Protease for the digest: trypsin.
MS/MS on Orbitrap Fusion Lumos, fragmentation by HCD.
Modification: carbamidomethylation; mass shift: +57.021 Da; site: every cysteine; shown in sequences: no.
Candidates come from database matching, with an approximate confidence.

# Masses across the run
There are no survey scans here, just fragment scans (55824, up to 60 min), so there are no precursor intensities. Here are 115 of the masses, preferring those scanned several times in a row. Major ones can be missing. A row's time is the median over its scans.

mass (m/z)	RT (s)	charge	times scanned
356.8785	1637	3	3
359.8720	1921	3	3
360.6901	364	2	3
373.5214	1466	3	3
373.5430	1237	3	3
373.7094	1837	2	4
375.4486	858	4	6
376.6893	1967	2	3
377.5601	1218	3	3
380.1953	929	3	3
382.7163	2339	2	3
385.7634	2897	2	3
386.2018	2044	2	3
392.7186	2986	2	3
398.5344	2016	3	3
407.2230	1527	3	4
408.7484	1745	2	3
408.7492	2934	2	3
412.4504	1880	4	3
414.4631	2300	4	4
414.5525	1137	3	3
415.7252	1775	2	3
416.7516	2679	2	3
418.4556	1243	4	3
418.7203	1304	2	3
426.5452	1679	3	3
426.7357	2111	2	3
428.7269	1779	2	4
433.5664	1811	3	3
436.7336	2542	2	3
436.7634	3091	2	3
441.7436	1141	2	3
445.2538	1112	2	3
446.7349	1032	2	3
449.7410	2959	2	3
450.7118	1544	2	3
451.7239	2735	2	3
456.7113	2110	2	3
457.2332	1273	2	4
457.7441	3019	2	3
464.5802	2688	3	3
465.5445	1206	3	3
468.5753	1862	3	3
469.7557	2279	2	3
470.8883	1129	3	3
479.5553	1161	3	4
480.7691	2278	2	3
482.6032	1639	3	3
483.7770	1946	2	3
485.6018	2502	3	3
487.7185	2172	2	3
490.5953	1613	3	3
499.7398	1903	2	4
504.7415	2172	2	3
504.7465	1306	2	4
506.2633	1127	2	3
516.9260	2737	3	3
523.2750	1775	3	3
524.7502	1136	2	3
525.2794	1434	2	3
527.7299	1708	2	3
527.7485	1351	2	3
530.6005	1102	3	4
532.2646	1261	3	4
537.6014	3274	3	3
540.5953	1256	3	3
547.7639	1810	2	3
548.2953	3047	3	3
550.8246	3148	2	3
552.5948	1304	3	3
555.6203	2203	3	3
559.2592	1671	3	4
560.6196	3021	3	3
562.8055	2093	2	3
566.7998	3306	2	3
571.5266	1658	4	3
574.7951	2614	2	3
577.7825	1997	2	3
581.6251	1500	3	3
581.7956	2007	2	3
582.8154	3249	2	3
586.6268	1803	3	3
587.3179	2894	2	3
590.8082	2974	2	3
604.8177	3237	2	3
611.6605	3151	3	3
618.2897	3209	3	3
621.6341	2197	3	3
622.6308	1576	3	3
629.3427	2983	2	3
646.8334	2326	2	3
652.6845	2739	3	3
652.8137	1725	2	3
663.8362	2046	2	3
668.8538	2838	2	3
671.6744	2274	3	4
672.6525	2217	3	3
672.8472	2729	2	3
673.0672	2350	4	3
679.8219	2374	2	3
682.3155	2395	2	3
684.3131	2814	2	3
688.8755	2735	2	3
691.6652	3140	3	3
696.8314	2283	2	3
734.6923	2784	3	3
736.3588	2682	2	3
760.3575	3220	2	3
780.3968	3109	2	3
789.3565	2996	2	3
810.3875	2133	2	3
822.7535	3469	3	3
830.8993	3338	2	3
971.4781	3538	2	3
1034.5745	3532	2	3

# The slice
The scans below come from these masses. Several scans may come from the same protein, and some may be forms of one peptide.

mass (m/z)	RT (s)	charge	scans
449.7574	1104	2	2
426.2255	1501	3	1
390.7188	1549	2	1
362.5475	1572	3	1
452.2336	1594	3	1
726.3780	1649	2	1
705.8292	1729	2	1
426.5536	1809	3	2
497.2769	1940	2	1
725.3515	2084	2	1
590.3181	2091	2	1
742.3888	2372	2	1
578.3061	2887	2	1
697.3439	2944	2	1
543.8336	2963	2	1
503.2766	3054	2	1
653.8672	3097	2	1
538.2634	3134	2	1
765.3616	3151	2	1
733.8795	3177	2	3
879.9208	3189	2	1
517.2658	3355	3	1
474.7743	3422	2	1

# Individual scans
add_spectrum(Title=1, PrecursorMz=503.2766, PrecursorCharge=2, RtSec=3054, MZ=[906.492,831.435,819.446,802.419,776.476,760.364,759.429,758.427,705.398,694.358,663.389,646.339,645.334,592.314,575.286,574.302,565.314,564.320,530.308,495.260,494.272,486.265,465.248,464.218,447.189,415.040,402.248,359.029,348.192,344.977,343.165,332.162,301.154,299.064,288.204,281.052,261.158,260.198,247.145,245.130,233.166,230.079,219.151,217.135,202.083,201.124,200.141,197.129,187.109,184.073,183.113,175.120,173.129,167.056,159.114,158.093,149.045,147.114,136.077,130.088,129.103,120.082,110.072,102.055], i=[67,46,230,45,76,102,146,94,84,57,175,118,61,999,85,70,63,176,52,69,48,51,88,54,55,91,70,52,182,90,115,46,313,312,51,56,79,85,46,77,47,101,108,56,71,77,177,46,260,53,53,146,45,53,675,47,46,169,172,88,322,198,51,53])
Peptide call: SVNIPFSNK (99%)
Labelled peaks: 120.082 = imm(F), 129.103 = y1-H2O, 130.088 = y1-NH3, 147.114 = y1, 159.114 = a2, 184.073 = internal-SN-H2O, 187.109 = b2, 202.083 = internal-SN, 217.135 = internal-PF-CO, 245.130 = internal-PF, 261.158 = y2, 301.154 = b3, 332.162 = internal-PFS, 348.192 = y3, 494.272 = precursor-H2O 2+, 495.260 = y4, 574.302 = y5-H2O, 575.286 = y5-NH3, 592.314 = y5, 705.398 = y6, 802.419 = y7-NH3, 819.446 = y7

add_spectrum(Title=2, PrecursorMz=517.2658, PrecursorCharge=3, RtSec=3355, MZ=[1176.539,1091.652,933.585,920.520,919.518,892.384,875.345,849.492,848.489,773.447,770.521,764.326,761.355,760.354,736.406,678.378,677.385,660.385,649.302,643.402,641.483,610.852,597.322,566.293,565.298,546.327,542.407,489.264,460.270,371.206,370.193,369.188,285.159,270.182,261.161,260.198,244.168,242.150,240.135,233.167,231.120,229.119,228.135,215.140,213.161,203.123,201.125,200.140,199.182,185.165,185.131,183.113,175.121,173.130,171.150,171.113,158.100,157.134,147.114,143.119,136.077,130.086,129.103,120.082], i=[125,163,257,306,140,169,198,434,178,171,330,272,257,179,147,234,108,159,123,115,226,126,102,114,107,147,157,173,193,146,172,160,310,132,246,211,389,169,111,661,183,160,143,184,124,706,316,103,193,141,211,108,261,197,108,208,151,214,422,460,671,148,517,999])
Peptide call: FLLGNLQDYDHSK (99%)
Labelled peaks: 120.082 = imm(F), 129.103 = y1-H2O, 130.086 = y1-NH3, 136.077 = imm(Y), 147.114 = y1, 233.167 = a2, 261.161 = b2, 285.159 = internal-LGN, 371.206 = y3, 649.302 = y5, 764.326 = y6, 875.345 = y7-NH3, 892.384 = y7, 1176.539 = y10

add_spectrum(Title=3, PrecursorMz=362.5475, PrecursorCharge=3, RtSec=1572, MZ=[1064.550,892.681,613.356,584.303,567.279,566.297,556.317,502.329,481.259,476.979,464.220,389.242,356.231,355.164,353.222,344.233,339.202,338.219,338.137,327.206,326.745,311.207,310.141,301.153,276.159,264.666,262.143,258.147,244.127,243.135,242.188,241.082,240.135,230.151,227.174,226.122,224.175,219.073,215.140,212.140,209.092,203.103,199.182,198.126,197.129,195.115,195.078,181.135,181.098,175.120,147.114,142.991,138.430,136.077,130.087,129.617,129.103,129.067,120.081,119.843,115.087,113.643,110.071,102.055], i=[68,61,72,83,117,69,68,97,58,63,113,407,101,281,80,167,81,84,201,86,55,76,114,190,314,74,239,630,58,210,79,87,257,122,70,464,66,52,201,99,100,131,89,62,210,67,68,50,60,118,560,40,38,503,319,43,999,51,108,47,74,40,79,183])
Peptide call: KTPQEIIEK (99%)
Labelled peaks: 102.055 = imm(E), 129.103 = y1-H2O, 130.087 = y1-NH3, 147.114 = y1, 212.140 = b2-H2O, 230.151 = b2, 258.147 = y2-H2O, 276.159 = y2, 327.206 = b3, 355.164 = internal-PQE, 389.242 = y3, 502.329 = y4, 556.317 = a5, 566.297 = b5-H2O, 567.279 = b5-NH3, 584.303 = b5, 613.356 = y5-H2O

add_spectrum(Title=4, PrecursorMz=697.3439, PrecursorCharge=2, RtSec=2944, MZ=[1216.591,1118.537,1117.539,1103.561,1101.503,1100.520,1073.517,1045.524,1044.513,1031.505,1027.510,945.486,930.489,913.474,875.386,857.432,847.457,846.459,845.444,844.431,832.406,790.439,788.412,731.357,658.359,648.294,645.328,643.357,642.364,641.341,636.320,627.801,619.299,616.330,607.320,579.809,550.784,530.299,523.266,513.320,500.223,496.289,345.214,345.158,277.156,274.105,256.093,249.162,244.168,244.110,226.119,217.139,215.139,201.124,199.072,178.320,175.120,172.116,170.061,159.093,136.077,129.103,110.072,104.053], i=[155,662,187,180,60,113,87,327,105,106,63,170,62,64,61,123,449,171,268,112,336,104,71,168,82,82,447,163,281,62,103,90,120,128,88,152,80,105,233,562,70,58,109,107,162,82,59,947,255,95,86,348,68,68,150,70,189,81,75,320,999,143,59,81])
Peptide call: YLSGEWQNATPK (99%)
Labelled peaks: 129.103 = y1-H2O, 136.077 = imm(Y), 159.093 = imm(W), 244.168 = y2, 249.162 = a2, 274.105 = internal-SGE, 277.156 = b2, 345.214 = y3, 530.299 = y5, 658.359 = y6, 844.431 = y7, 1100.520 = y10-NH3, 1117.539 = y10

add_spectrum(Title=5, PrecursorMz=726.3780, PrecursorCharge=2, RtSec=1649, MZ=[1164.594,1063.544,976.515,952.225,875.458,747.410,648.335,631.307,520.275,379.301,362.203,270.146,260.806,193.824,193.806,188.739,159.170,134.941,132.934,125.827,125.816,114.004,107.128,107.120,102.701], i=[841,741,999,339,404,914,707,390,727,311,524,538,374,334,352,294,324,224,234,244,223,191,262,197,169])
Peptide call: SSLTSTQVQSASQK (99%)
Labelled peaks: 270.146 = b3-H2O, 362.203 = y3, 520.275 = y5, 631.307 = y6-NH3, 648.335 = y6, 747.410 = y7, 875.458 = y8, 976.515 = y9, 1063.544 = y10, 1164.594 = y11

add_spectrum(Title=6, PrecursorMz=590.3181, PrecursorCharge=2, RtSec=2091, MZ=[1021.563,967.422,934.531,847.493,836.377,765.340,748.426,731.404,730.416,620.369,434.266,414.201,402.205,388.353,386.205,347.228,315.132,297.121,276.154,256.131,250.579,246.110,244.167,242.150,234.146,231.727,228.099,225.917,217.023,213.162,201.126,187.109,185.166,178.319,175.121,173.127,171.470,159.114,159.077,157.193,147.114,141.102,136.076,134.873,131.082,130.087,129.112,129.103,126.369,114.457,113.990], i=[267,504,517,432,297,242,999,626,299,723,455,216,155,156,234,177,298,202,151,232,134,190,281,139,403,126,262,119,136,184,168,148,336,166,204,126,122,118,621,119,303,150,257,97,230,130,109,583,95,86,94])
Peptide call: TGSSVQSVSLSK (99%)
Labelled peaks: 129.103 = y1-H2O, 130.087 = y1-NH3, 131.082 = a2, 147.114 = y1, 159.077 = b2, 159.114 = internal-SV-CO, 187.109 = internal-SV, 201.126 = internal-SL, 228.099 = b3-H2O, 234.146 = y2, 246.110 = b3, 315.132 = b4-H2O, 347.228 = y3, 414.201 = b5-H2O, 434.266 = y4, 620.369 = y6, 730.416 = y7-H2O, 731.404 = y7-NH3, 748.426 = y7, 847.493 = y8, 934.531 = y9, 1021.563 = y10

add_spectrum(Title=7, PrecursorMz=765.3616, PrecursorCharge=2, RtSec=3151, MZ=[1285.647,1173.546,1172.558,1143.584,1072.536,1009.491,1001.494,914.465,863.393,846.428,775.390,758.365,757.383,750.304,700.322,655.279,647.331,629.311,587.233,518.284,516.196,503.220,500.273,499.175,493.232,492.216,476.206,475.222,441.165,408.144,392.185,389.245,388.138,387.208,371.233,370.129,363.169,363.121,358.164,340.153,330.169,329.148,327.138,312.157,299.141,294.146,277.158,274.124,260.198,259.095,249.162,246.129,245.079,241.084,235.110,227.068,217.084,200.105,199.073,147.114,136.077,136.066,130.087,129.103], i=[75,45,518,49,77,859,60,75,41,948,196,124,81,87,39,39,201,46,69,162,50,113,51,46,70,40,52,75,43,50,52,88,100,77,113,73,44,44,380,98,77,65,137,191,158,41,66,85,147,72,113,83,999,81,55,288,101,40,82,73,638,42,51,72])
Peptide call: EDIYYAQEEELK (99%)
Labelled peaks: 129.103 = y1-H2O, 130.087 = y1-NH3, 136.077 = imm(Y), 147.114 = y1, 200.105 = internal-AQ, 217.084 = a2, 227.068 = b2-H2O, 235.110 = internal-YA, 241.084 = internal-EE-H2O, 245.079 = b2, 249.162 = internal-IY-CO, 259.095 = internal-EE, 260.198 = y2, 277.158 = internal-IY, 299.141 = internal-YY-CO, 327.138 = internal-YY, 329.148 = internal-AQE, 330.169 = a3, 340.153 = b3-H2O, 358.164 = b3, 363.169 = internal-YAQ, 370.129 = internal-EEE-H2O, 371.233 = y3-H2O, 388.138 = internal-EEE, 389.245 = y3, 392.185 = internal-DIY, 492.216 = internal-YAQE, 500.273 = y4-H2O, 503.220 = b4-H2O, 516.196 = internal-QEEE, 518.284 = y4, 647.331 = y5, 757.383 = y6-H2O, 758.365 = y6-NH3, 775.390 = y6, 846.428 = y7, 1009.491 = y8, 1172.558 = y9, 1285.647 = y10

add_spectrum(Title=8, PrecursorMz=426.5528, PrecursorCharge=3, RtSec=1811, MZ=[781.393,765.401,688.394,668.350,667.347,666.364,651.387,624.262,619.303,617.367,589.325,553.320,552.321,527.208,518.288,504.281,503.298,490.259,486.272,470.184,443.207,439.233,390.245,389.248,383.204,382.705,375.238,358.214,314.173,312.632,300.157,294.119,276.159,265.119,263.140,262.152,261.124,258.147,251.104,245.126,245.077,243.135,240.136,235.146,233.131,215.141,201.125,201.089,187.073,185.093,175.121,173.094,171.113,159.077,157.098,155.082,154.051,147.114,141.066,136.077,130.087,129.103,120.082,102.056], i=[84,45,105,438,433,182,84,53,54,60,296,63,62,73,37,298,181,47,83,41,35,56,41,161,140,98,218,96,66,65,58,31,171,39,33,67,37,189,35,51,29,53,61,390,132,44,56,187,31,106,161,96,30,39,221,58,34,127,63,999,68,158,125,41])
Peptide call: TKQPGFEN[Deamidated]VEK (75%)
Labelled peaks: 102.056 = imm(E), 120.082 = imm(F), 129.103 = y1-H2O, 130.087 = y1-NH3, 147.114 = y1, 258.147 = y2-H2O, 276.159 = y2, 358.214 = b3, 490.259 = y4, 619.303 = y5

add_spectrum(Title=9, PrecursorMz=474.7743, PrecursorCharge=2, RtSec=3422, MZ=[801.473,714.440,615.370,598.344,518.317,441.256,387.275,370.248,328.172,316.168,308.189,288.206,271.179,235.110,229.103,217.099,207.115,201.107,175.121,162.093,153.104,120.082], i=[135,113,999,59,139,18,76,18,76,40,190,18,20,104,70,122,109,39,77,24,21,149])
Peptide call: FSVPMVLR (99%)
Labelled peaks: 120.082 = imm(F), 175.121 = y1, 201.107 = internal-PM-CO, 207.115 = a2, 217.099 = b2-H2O, 229.103 = internal-PM, 235.110 = b2, 271.179 = y2-NH3, 288.206 = y2, 308.189 = y5 2+, 316.168 = b3-H2O, 328.172 = internal-VPM, 370.248 = y3-NH3, 387.275 = y3, 441.256 = internal-PMVL, 518.317 = y4, 598.344 = y5-NH3, 615.370 = y5, 714.440 = y6, 801.473 = y7

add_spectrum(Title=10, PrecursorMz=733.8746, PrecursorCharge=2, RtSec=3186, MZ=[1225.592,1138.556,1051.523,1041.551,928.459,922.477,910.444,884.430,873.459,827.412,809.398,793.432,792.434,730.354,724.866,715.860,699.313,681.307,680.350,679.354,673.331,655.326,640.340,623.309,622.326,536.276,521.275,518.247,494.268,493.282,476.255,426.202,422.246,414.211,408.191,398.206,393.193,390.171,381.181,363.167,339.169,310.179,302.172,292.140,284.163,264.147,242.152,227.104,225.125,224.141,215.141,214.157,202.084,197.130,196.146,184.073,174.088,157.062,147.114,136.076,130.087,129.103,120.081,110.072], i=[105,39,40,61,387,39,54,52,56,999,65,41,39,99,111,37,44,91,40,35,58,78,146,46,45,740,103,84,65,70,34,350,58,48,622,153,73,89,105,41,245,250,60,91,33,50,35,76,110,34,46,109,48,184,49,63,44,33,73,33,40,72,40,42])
Peptide call: [Gln->pyro-Glu]-QLNSLTPGHPEYK (99%)
Labelled peaks: 110.072 = imm(H), 129.103 = y1-H2O, 130.087 = y1-NH3, 136.076 = imm(Y), 147.114 = y1, 174.088 = internal-NS-CO, 184.073 = internal-NS-H2O, 197.130 = a2, 202.084 = internal-NS, 215.141 = internal-LT, 225.125 = b2, 227.104 = internal-PE, 284.163 = internal-SLT-H2O, 292.140 = internal-PGH, 302.172 = internal-SLT, 310.179 = y2, 339.169 = b3, 390.171 = internal-PEY, 393.193 = internal-TPGH, 398.206 = a4, 408.191 = b4-H2O, 414.211 = y7 2+, 426.202 = b4, 521.275 = y9 2+, 536.276 = y4, 622.326 = b6-H2O, 623.309 = b6-NH3, 640.340 = b6, 655.326 = y5-H2O, 673.331 = y5, 681.307 = internal-PGHPEY, 724.866 = precursor-H2O 2+, 730.354 = y6, 809.398 = y7-H2O, 827.412 = y7, 910.444 = y8-H2O, 928.459 = y8, 1041.551 = y9, 1225.592 = y11-NH3

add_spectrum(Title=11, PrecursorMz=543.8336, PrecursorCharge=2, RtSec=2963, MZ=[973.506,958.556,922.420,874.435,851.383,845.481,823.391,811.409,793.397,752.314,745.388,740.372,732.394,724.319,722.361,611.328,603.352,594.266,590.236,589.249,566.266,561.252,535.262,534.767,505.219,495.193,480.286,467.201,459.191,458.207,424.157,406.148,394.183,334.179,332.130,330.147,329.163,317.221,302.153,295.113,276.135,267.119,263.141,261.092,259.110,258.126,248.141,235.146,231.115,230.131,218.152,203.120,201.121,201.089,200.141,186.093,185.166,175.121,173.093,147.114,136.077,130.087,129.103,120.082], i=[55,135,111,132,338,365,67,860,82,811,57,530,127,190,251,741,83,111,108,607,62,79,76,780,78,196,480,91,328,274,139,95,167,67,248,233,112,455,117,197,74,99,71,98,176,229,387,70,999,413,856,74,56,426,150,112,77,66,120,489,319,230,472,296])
Peptide call: KIIELSIDR (90%)
Labelled peaks: 175.121 = y1, 603.352 = y5, 732.394 = y6, 845.481 = y7, 958.556 = y8
Likely co-fragmented peptide: QFAEMYVAK, charge 2, m/z 543.77; its peaks: 147.114 = y1, 218.152 = y2, 276.135 = b2, 317.221 = y3, 480.286 = y4, 611.328 = y5, 740.372 = y6, 811.409 = y7

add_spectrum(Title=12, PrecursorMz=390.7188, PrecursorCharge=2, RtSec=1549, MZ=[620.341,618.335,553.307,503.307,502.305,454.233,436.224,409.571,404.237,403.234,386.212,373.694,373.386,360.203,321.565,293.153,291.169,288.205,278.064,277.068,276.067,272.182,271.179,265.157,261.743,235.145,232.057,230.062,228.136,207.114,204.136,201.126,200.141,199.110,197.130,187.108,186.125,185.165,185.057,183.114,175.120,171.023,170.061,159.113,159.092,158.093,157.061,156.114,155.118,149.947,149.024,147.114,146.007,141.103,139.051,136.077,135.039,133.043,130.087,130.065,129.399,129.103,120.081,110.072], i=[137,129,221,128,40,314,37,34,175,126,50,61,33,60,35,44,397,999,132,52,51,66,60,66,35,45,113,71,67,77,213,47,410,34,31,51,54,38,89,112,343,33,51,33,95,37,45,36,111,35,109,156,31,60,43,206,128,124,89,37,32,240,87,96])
Peptide call: NLVYSGK (98%)
Labelled peaks: 129.103 = y1-H2O, 130.087 = y1-NH3, 136.077 = imm(Y), 147.114 = y1, 186.125 = y2-H2O, 187.108 = y2-NH3, 200.141 = a2, 204.136 = y2, 228.136 = b2, 291.169 = y3, 436.224 = y4-H2O, 454.233 = y4, 553.307 = y5

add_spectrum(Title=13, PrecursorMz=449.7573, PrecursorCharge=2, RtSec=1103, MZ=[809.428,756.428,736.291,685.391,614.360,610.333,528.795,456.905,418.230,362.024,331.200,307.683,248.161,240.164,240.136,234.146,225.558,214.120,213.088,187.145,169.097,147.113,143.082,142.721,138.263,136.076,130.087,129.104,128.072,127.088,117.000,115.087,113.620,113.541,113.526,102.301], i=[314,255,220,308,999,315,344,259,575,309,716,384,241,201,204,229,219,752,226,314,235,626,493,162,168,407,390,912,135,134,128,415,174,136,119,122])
Peptide call: AAAAPVSPSK (99%)
Labelled peaks: 115.087 = a2, 129.104 = y1-H2O, 130.087 = y1-NH3, 143.082 = b2, 147.113 = y1, 169.097 = internal-AP, 214.120 = b3, 234.146 = y2, 240.136 = internal-AAP, 307.683 = y6 2+, 331.200 = y3, 418.230 = y4, 614.360 = y6, 685.391 = y7, 756.428 = y8

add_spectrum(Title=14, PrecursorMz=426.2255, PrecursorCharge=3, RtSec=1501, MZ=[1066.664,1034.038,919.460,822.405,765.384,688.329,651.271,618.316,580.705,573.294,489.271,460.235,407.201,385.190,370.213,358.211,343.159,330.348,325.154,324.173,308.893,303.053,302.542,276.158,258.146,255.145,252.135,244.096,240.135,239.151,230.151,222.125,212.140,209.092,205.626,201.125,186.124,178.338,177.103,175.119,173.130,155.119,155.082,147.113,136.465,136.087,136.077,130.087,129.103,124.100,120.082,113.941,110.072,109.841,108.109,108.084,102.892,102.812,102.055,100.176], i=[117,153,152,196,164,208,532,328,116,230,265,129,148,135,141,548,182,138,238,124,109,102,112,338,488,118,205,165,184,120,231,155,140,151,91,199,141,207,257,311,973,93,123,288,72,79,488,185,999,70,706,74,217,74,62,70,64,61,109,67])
Peptide call: TKQPGFENVEK (99%)
Labelled peaks: 102.055 = imm(E), 120.082 = imm(F), 129.103 = y1-H2O, 130.087 = y1-NH3, 147.113 = y1, 212.140 = b2-H2O, 230.151 = b2, 258.146 = y2-H2O, 276.158 = y2, 358.211 = b3, 460.235 = y8 2+, 489.271 = y4, 618.316 = y5, 765.384 = y6, 822.405 = y7, 919.460 = y8

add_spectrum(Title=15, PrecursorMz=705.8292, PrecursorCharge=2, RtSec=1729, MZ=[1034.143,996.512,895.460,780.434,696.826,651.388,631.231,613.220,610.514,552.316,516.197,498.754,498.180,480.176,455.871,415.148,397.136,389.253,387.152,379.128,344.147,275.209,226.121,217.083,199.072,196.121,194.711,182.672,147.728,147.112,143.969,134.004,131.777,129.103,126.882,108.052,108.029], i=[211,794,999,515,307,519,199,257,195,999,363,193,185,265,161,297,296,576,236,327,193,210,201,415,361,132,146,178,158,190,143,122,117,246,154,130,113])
Peptide call: [Gln->pyro-Glu]-QSSETDEVYNKK (99%)
Labelled peaks: 129.103 = y1-H2O, 147.112 = y1, 199.072 = b2, 217.083 = internal-SE, 275.209 = y2, 344.147 = internal-DEV, 387.152 = a4, 389.253 = y3, 397.136 = b4-H2O, 415.148 = b4, 498.180 = b5-H2O, 498.754 = y8 2+, 516.197 = b5, 552.316 = y4, 613.220 = b6-H2O, 631.231 = b6, 651.388 = y5, 696.826 = precursor-H2O 2+, 780.434 = y6, 895.460 = y7, 996.512 = y8

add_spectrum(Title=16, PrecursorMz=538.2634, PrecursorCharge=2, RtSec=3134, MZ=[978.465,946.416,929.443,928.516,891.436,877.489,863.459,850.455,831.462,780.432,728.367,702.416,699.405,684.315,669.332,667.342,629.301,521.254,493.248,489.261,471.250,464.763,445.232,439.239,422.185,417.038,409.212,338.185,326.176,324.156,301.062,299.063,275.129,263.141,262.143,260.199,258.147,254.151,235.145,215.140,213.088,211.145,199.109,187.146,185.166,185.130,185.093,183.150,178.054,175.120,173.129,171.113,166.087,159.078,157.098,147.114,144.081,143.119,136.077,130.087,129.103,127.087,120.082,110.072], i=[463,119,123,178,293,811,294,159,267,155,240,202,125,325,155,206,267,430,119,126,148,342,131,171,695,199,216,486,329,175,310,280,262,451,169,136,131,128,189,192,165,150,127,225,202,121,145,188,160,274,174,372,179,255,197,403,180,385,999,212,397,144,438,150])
Peptide call: PSYVGYFDK (99%)
Labelled peaks: 120.082 = imm(F), 129.103 = y1-H2O, 130.087 = y1-NH3, 136.077 = imm(Y), 147.114 = y1, 157.098 = a2, 185.093 = b2, 262.143 = y2, 409.212 = y3, 629.301 = y5, 728.367 = y6, 891.436 = y7, 978.465 = y8

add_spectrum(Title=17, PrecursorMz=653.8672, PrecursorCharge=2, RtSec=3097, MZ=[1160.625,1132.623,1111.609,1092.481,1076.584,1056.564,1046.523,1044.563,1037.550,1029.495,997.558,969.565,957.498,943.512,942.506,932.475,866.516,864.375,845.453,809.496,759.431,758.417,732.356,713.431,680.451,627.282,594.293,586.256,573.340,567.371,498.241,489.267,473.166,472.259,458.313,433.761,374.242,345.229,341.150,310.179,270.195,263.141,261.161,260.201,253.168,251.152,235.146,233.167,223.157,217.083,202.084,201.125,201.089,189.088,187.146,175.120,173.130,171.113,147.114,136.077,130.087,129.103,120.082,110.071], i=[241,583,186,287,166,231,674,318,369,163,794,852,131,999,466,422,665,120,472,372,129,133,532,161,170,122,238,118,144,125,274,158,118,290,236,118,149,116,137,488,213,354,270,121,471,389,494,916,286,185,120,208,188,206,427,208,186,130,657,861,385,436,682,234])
Peptide call: IRPSLIEGMYK (99%)
Labelled peaks: 129.103 = y1-H2O, 130.087 = y1-NH3, 136.077 = imm(Y), 147.114 = y1, 253.168 = b2-NH3, 270.195 = b2, 310.179 = y2, 433.761 = b8 2+, 498.241 = y4, 567.371 = b5, 627.282 = y5, 680.451 = b6, 809.496 = b7, 866.516 = b8, 969.565 = a9, 997.558 = b9, 1037.550 = y9, 1132.623 = a10, 1160.625 = b10
Likely co-fragmented peptide: VYTPSNADIGLR, charge 2, m/z 653.35; its peaks: 175.120 = y1, 263.141 = b2, 345.229 = y3, 458.313 = y4, 573.340 = y5, 845.453 = y8, 942.506 = y9

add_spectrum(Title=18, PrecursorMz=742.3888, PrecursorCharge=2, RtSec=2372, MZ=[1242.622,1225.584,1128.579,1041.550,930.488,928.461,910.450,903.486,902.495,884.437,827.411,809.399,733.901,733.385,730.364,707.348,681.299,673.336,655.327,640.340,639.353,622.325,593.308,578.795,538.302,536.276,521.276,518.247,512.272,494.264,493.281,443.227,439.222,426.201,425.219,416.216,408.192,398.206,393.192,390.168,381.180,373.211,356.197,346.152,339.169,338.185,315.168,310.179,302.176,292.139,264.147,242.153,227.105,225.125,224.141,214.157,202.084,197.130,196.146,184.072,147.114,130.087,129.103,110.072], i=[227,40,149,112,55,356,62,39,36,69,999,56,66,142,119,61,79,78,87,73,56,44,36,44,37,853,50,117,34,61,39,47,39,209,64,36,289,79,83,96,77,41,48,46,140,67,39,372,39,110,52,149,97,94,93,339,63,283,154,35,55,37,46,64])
Relative to scan 10, this peptide measures about 17.03 Da heavier. Shared peaks include scan 10's y2, y4, y5, y6, y7, y8, y9 and y9 2+. Shifted by that mass: scan 10's b2 to 242.153, b3 to 356.197, b4 to 443.227.
Peptide call: QLNSLTPGHPEYK (99%)
Labelled peaks: 110.072 = imm(H), 129.103 = y1-H2O, 130.087 = y1-NH3, 147.114 = y1, 184.072 = internal-NS-H2O, 202.084 = internal-NS, 214.157 = a2, 224.141 = b2-H2O, 225.125 = b2-NH3, 227.105 = internal-PE, 242.153 = b2, 302.176 = internal-SLT, 310.179 = y2, 315.168 = internal-LNS, 338.185 = b3-H2O, 339.169 = b3-NH3, 356.197 = b3, 390.168 = internal-PEY, 393.192 = internal-TPGH, 416.216 = internal-NSLT, 425.219 = b4-H2O, 426.201 = b4-NH3, 439.222 = y3, 443.227 = b4, 512.272 = y9-H2O 2+, 521.276 = y9 2+, 536.276 = y4, 538.302 = b5-H2O, 578.795 = b11-H2O 2+, 639.353 = b6-H2O, 640.340 = b6-NH3, 655.327 = y5-H2O, 673.336 = y5, 730.364 = y6, 733.385 = precursor-H2O 2+, 809.399 = y7-H2O, 827.411 = y7, 910.450 = y8-H2O, 928.461 = y8, 930.488 = b9-H2O, 1041.550 = y9, 1128.579 = y10, 1225.584 = y11-NH3, 1242.622 = y11

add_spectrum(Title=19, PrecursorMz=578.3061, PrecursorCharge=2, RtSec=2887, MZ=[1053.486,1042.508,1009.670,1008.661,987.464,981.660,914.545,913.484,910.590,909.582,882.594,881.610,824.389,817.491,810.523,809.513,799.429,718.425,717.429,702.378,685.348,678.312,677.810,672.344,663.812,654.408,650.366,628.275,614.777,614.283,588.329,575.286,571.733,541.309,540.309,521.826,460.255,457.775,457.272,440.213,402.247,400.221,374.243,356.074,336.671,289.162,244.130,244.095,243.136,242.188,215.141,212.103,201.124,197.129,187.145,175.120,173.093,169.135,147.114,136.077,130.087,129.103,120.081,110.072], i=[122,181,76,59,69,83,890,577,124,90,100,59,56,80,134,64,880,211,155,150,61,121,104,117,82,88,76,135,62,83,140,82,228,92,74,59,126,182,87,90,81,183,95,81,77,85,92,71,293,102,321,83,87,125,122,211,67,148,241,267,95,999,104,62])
Peptide call: IENPNWINR (99%)
Labelled peaks: 175.120 = y1, 215.141 = a2, 243.136 = b2, 289.162 = y2, 400.221 = y6 2+, 402.247 = y3, 588.329 = y4, 685.348 = y5-NH3, 702.378 = y5, 799.429 = y6, 913.484 = y7, 1042.508 = y8

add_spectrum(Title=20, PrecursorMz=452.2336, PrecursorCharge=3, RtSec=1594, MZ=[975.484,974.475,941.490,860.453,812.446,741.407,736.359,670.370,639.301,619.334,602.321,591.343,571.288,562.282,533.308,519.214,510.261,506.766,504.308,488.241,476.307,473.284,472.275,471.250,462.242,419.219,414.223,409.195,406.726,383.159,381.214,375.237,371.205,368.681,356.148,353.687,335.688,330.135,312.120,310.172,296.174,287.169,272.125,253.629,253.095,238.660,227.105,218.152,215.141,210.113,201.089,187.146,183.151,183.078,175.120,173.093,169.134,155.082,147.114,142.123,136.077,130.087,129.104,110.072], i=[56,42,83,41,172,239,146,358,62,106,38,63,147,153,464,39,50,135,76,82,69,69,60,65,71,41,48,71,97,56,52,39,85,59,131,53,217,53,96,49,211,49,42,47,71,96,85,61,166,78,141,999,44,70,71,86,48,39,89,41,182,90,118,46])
Peptide call: DHRPIPEEYAK (99%)
Labelled peaks: 110.072 = imm(H), 129.104 = y1-H2O, 130.087 = y1-NH3, 136.077 = imm(Y), 147.114 = y1, 218.152 = y2, 253.095 = b2, 253.629 = b4 2+, 310.172 = b5 2+, 368.681 = y6 2+, 381.214 = y3, 409.195 = b3, 488.241 = b4-H2O, 510.261 = y4, 591.343 = a5, 619.334 = b5, 639.301 = y5, 736.359 = y6, 974.475 = b8

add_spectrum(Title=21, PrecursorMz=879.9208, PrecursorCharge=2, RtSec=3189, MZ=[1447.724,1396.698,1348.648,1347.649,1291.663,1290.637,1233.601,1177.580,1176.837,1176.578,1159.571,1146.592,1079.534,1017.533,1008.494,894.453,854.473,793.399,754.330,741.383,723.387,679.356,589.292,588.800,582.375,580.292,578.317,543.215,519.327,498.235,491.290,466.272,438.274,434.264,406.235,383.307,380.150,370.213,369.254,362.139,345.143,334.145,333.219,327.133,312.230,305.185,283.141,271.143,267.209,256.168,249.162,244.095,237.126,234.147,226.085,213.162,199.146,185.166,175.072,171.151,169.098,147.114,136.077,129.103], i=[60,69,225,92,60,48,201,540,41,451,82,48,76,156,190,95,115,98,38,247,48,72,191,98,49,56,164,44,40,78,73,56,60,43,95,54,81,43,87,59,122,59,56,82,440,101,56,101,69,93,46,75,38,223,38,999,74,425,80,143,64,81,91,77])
Peptide call: SSSTYSEYIYSGTVSK (90%)
Labelled peaks: 129.103 = y1-H2O, 136.077 = imm(Y), 147.114 = y1, 175.072 = b2, 234.147 = y2, 244.095 = b3-H2O, 333.219 = y3, 345.143 = b4-H2O, 362.139 = internal-YSE-H2O, 380.150 = internal-YSE, 434.264 = y4, 491.290 = y5, 543.215 = internal-YSEY, 578.317 = y6, 741.383 = y7, 854.473 = y8, 1017.533 = y9, 1233.601 = y11
Likely co-fragmented peptide: VIVVGNPANTNCLTASK, charge 2, m/z 879.47; its peaks: 213.162 = b2, 305.185 = y3, 312.230 = b3, 406.235 = y4, 793.399 = y7, 1176.578 = y11, 1347.649 = y13

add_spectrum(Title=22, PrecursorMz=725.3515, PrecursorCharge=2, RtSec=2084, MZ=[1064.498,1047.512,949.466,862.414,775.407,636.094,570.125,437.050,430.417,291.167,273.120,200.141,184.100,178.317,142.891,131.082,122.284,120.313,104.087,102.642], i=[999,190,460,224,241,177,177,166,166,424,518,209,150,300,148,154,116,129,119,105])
Peptide call: SANIDSSGAQDISGK (90%)
Labelled peaks: 131.082 = a2, 273.120 = b3, 291.167 = y3, 775.407 = y8, 862.414 = y9, 949.466 = y10, 1064.498 = y11

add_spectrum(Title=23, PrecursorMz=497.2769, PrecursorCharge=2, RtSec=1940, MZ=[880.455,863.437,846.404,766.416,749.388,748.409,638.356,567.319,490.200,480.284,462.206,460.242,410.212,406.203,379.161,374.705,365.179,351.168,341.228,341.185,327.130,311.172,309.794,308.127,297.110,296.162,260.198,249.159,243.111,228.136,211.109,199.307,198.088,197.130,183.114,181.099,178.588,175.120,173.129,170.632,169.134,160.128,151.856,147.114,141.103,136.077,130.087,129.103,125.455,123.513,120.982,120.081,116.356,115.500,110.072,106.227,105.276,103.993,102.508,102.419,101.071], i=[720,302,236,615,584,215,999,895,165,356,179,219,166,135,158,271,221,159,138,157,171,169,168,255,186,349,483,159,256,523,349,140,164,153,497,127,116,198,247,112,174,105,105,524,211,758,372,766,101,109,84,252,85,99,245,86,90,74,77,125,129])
Peptide call: LNQASGYIK (99%)
Labelled peaks: 101.071 = imm(Q), 129.103 = y1-H2O, 130.087 = y1-NH3, 136.077 = imm(Y), 147.114 = y1, 211.109 = b2-NH3, 228.136 = b2, 243.111 = internal-NQ, 260.198 = y2, 308.127 = internal-SGY, 311.172 = y6-NH3 2+, 374.705 = y7-H2O 2+, 379.161 = internal-ASGY, 480.284 = y4, 567.319 = y5, 638.356 = y6, 748.409 = y7-H2O, 749.388 = y7-NH3, 766.416 = y7, 863.437 = y8-NH3, 880.455 = y8

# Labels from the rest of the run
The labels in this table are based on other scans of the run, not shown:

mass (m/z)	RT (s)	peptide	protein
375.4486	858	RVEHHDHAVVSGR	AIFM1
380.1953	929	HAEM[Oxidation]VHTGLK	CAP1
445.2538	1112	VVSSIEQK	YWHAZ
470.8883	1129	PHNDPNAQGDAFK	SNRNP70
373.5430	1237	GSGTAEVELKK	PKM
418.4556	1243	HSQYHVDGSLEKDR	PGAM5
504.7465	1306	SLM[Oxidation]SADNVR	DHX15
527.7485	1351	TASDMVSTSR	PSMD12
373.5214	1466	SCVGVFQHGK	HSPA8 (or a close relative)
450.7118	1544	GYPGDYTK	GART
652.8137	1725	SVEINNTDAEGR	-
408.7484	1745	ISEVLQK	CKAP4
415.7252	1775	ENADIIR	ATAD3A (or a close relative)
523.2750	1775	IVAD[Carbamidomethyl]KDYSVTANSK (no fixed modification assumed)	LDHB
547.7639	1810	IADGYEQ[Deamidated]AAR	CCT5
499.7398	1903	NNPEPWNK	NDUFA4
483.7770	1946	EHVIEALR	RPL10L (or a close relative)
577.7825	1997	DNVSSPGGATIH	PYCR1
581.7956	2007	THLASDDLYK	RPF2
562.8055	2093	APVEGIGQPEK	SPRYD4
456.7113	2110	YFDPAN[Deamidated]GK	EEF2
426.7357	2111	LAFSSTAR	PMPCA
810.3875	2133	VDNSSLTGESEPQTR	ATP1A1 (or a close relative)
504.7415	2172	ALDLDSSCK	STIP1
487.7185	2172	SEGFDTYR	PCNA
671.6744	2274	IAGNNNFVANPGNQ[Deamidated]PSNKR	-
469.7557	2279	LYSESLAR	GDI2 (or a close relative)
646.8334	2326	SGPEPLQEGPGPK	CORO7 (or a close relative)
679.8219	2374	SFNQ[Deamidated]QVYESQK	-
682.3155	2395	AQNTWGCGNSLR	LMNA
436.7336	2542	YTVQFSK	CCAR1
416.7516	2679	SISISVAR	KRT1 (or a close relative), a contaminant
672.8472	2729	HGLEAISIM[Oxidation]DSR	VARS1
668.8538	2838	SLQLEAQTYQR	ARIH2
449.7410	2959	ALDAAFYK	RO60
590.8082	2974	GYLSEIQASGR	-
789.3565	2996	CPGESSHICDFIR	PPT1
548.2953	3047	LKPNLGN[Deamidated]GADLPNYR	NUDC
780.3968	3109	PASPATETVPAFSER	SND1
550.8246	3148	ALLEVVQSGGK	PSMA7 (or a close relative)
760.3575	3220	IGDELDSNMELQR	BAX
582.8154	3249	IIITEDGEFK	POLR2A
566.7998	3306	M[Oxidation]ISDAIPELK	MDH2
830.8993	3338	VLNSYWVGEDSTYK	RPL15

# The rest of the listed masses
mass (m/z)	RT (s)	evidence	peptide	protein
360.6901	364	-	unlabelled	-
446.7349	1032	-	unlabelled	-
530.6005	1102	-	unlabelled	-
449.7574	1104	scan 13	AAAAPVSPSK	-
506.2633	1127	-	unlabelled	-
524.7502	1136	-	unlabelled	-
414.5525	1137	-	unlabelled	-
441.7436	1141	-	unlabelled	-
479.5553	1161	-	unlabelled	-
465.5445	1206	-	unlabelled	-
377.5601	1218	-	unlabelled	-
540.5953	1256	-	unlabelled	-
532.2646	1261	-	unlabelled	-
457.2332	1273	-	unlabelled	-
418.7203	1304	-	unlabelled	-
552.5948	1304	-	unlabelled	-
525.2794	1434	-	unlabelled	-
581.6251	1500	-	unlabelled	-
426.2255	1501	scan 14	TKQPGFENVEK	-
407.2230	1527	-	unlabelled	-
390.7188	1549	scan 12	NLVYSGK	-
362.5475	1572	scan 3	KTPQEIIEK	-
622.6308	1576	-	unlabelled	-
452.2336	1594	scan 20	DHRPIPEEYAK	-
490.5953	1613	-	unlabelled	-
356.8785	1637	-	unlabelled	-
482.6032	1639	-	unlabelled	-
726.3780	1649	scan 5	SSLTSTQVQSASQK	-
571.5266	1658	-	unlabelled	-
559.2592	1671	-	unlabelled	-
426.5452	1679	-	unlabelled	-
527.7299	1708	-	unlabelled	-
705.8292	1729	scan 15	[Gln->pyro-Glu]-QSSETDEVYNKK	-
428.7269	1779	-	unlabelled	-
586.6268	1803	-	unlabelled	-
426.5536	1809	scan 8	TKQPGFEN[Deamidated]VEK (uncertain)	-
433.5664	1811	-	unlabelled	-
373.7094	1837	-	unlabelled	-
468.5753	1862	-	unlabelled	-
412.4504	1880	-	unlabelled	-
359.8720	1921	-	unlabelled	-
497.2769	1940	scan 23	LNQASGYIK	-
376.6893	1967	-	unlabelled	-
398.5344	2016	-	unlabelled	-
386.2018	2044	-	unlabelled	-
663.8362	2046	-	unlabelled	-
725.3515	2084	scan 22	SANIDSSGAQDISGK	-
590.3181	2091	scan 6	TGSSVQSVSLSK	-
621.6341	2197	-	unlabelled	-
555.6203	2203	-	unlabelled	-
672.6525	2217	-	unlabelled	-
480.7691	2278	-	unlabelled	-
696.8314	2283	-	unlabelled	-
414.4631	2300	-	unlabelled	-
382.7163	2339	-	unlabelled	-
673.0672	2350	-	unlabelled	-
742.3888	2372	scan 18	QLNSLTPGHPEYK	-
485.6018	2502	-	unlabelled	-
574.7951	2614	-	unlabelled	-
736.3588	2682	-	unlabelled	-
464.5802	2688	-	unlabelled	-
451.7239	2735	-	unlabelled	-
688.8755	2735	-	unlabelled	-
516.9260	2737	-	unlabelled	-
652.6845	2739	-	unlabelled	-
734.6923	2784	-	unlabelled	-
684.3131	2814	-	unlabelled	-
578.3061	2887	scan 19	IENPNWINR	-
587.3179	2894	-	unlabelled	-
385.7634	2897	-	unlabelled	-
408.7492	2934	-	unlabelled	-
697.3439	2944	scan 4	YLSGEWQNATPK	-
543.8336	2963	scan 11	KIIELSIDR	-
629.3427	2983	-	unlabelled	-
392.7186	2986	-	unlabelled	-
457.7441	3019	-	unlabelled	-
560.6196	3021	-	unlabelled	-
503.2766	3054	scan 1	SVNIPFSNK	-
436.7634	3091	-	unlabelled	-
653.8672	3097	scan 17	IRPSLIEGMYK	-
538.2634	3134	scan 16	PSYVGYFDK	-
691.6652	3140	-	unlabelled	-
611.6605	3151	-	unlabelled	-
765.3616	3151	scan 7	EDIYYAQEEELK	-
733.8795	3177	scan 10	[Gln->pyro-Glu]-QLNSLTPGHPEYK	-
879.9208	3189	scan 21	SSSTYSEYIYSGTVSK	-
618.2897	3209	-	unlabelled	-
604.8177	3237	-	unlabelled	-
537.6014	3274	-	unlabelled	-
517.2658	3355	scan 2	FLLGNLQDYDHSK	-
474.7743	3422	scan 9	FSVPMVLR	-
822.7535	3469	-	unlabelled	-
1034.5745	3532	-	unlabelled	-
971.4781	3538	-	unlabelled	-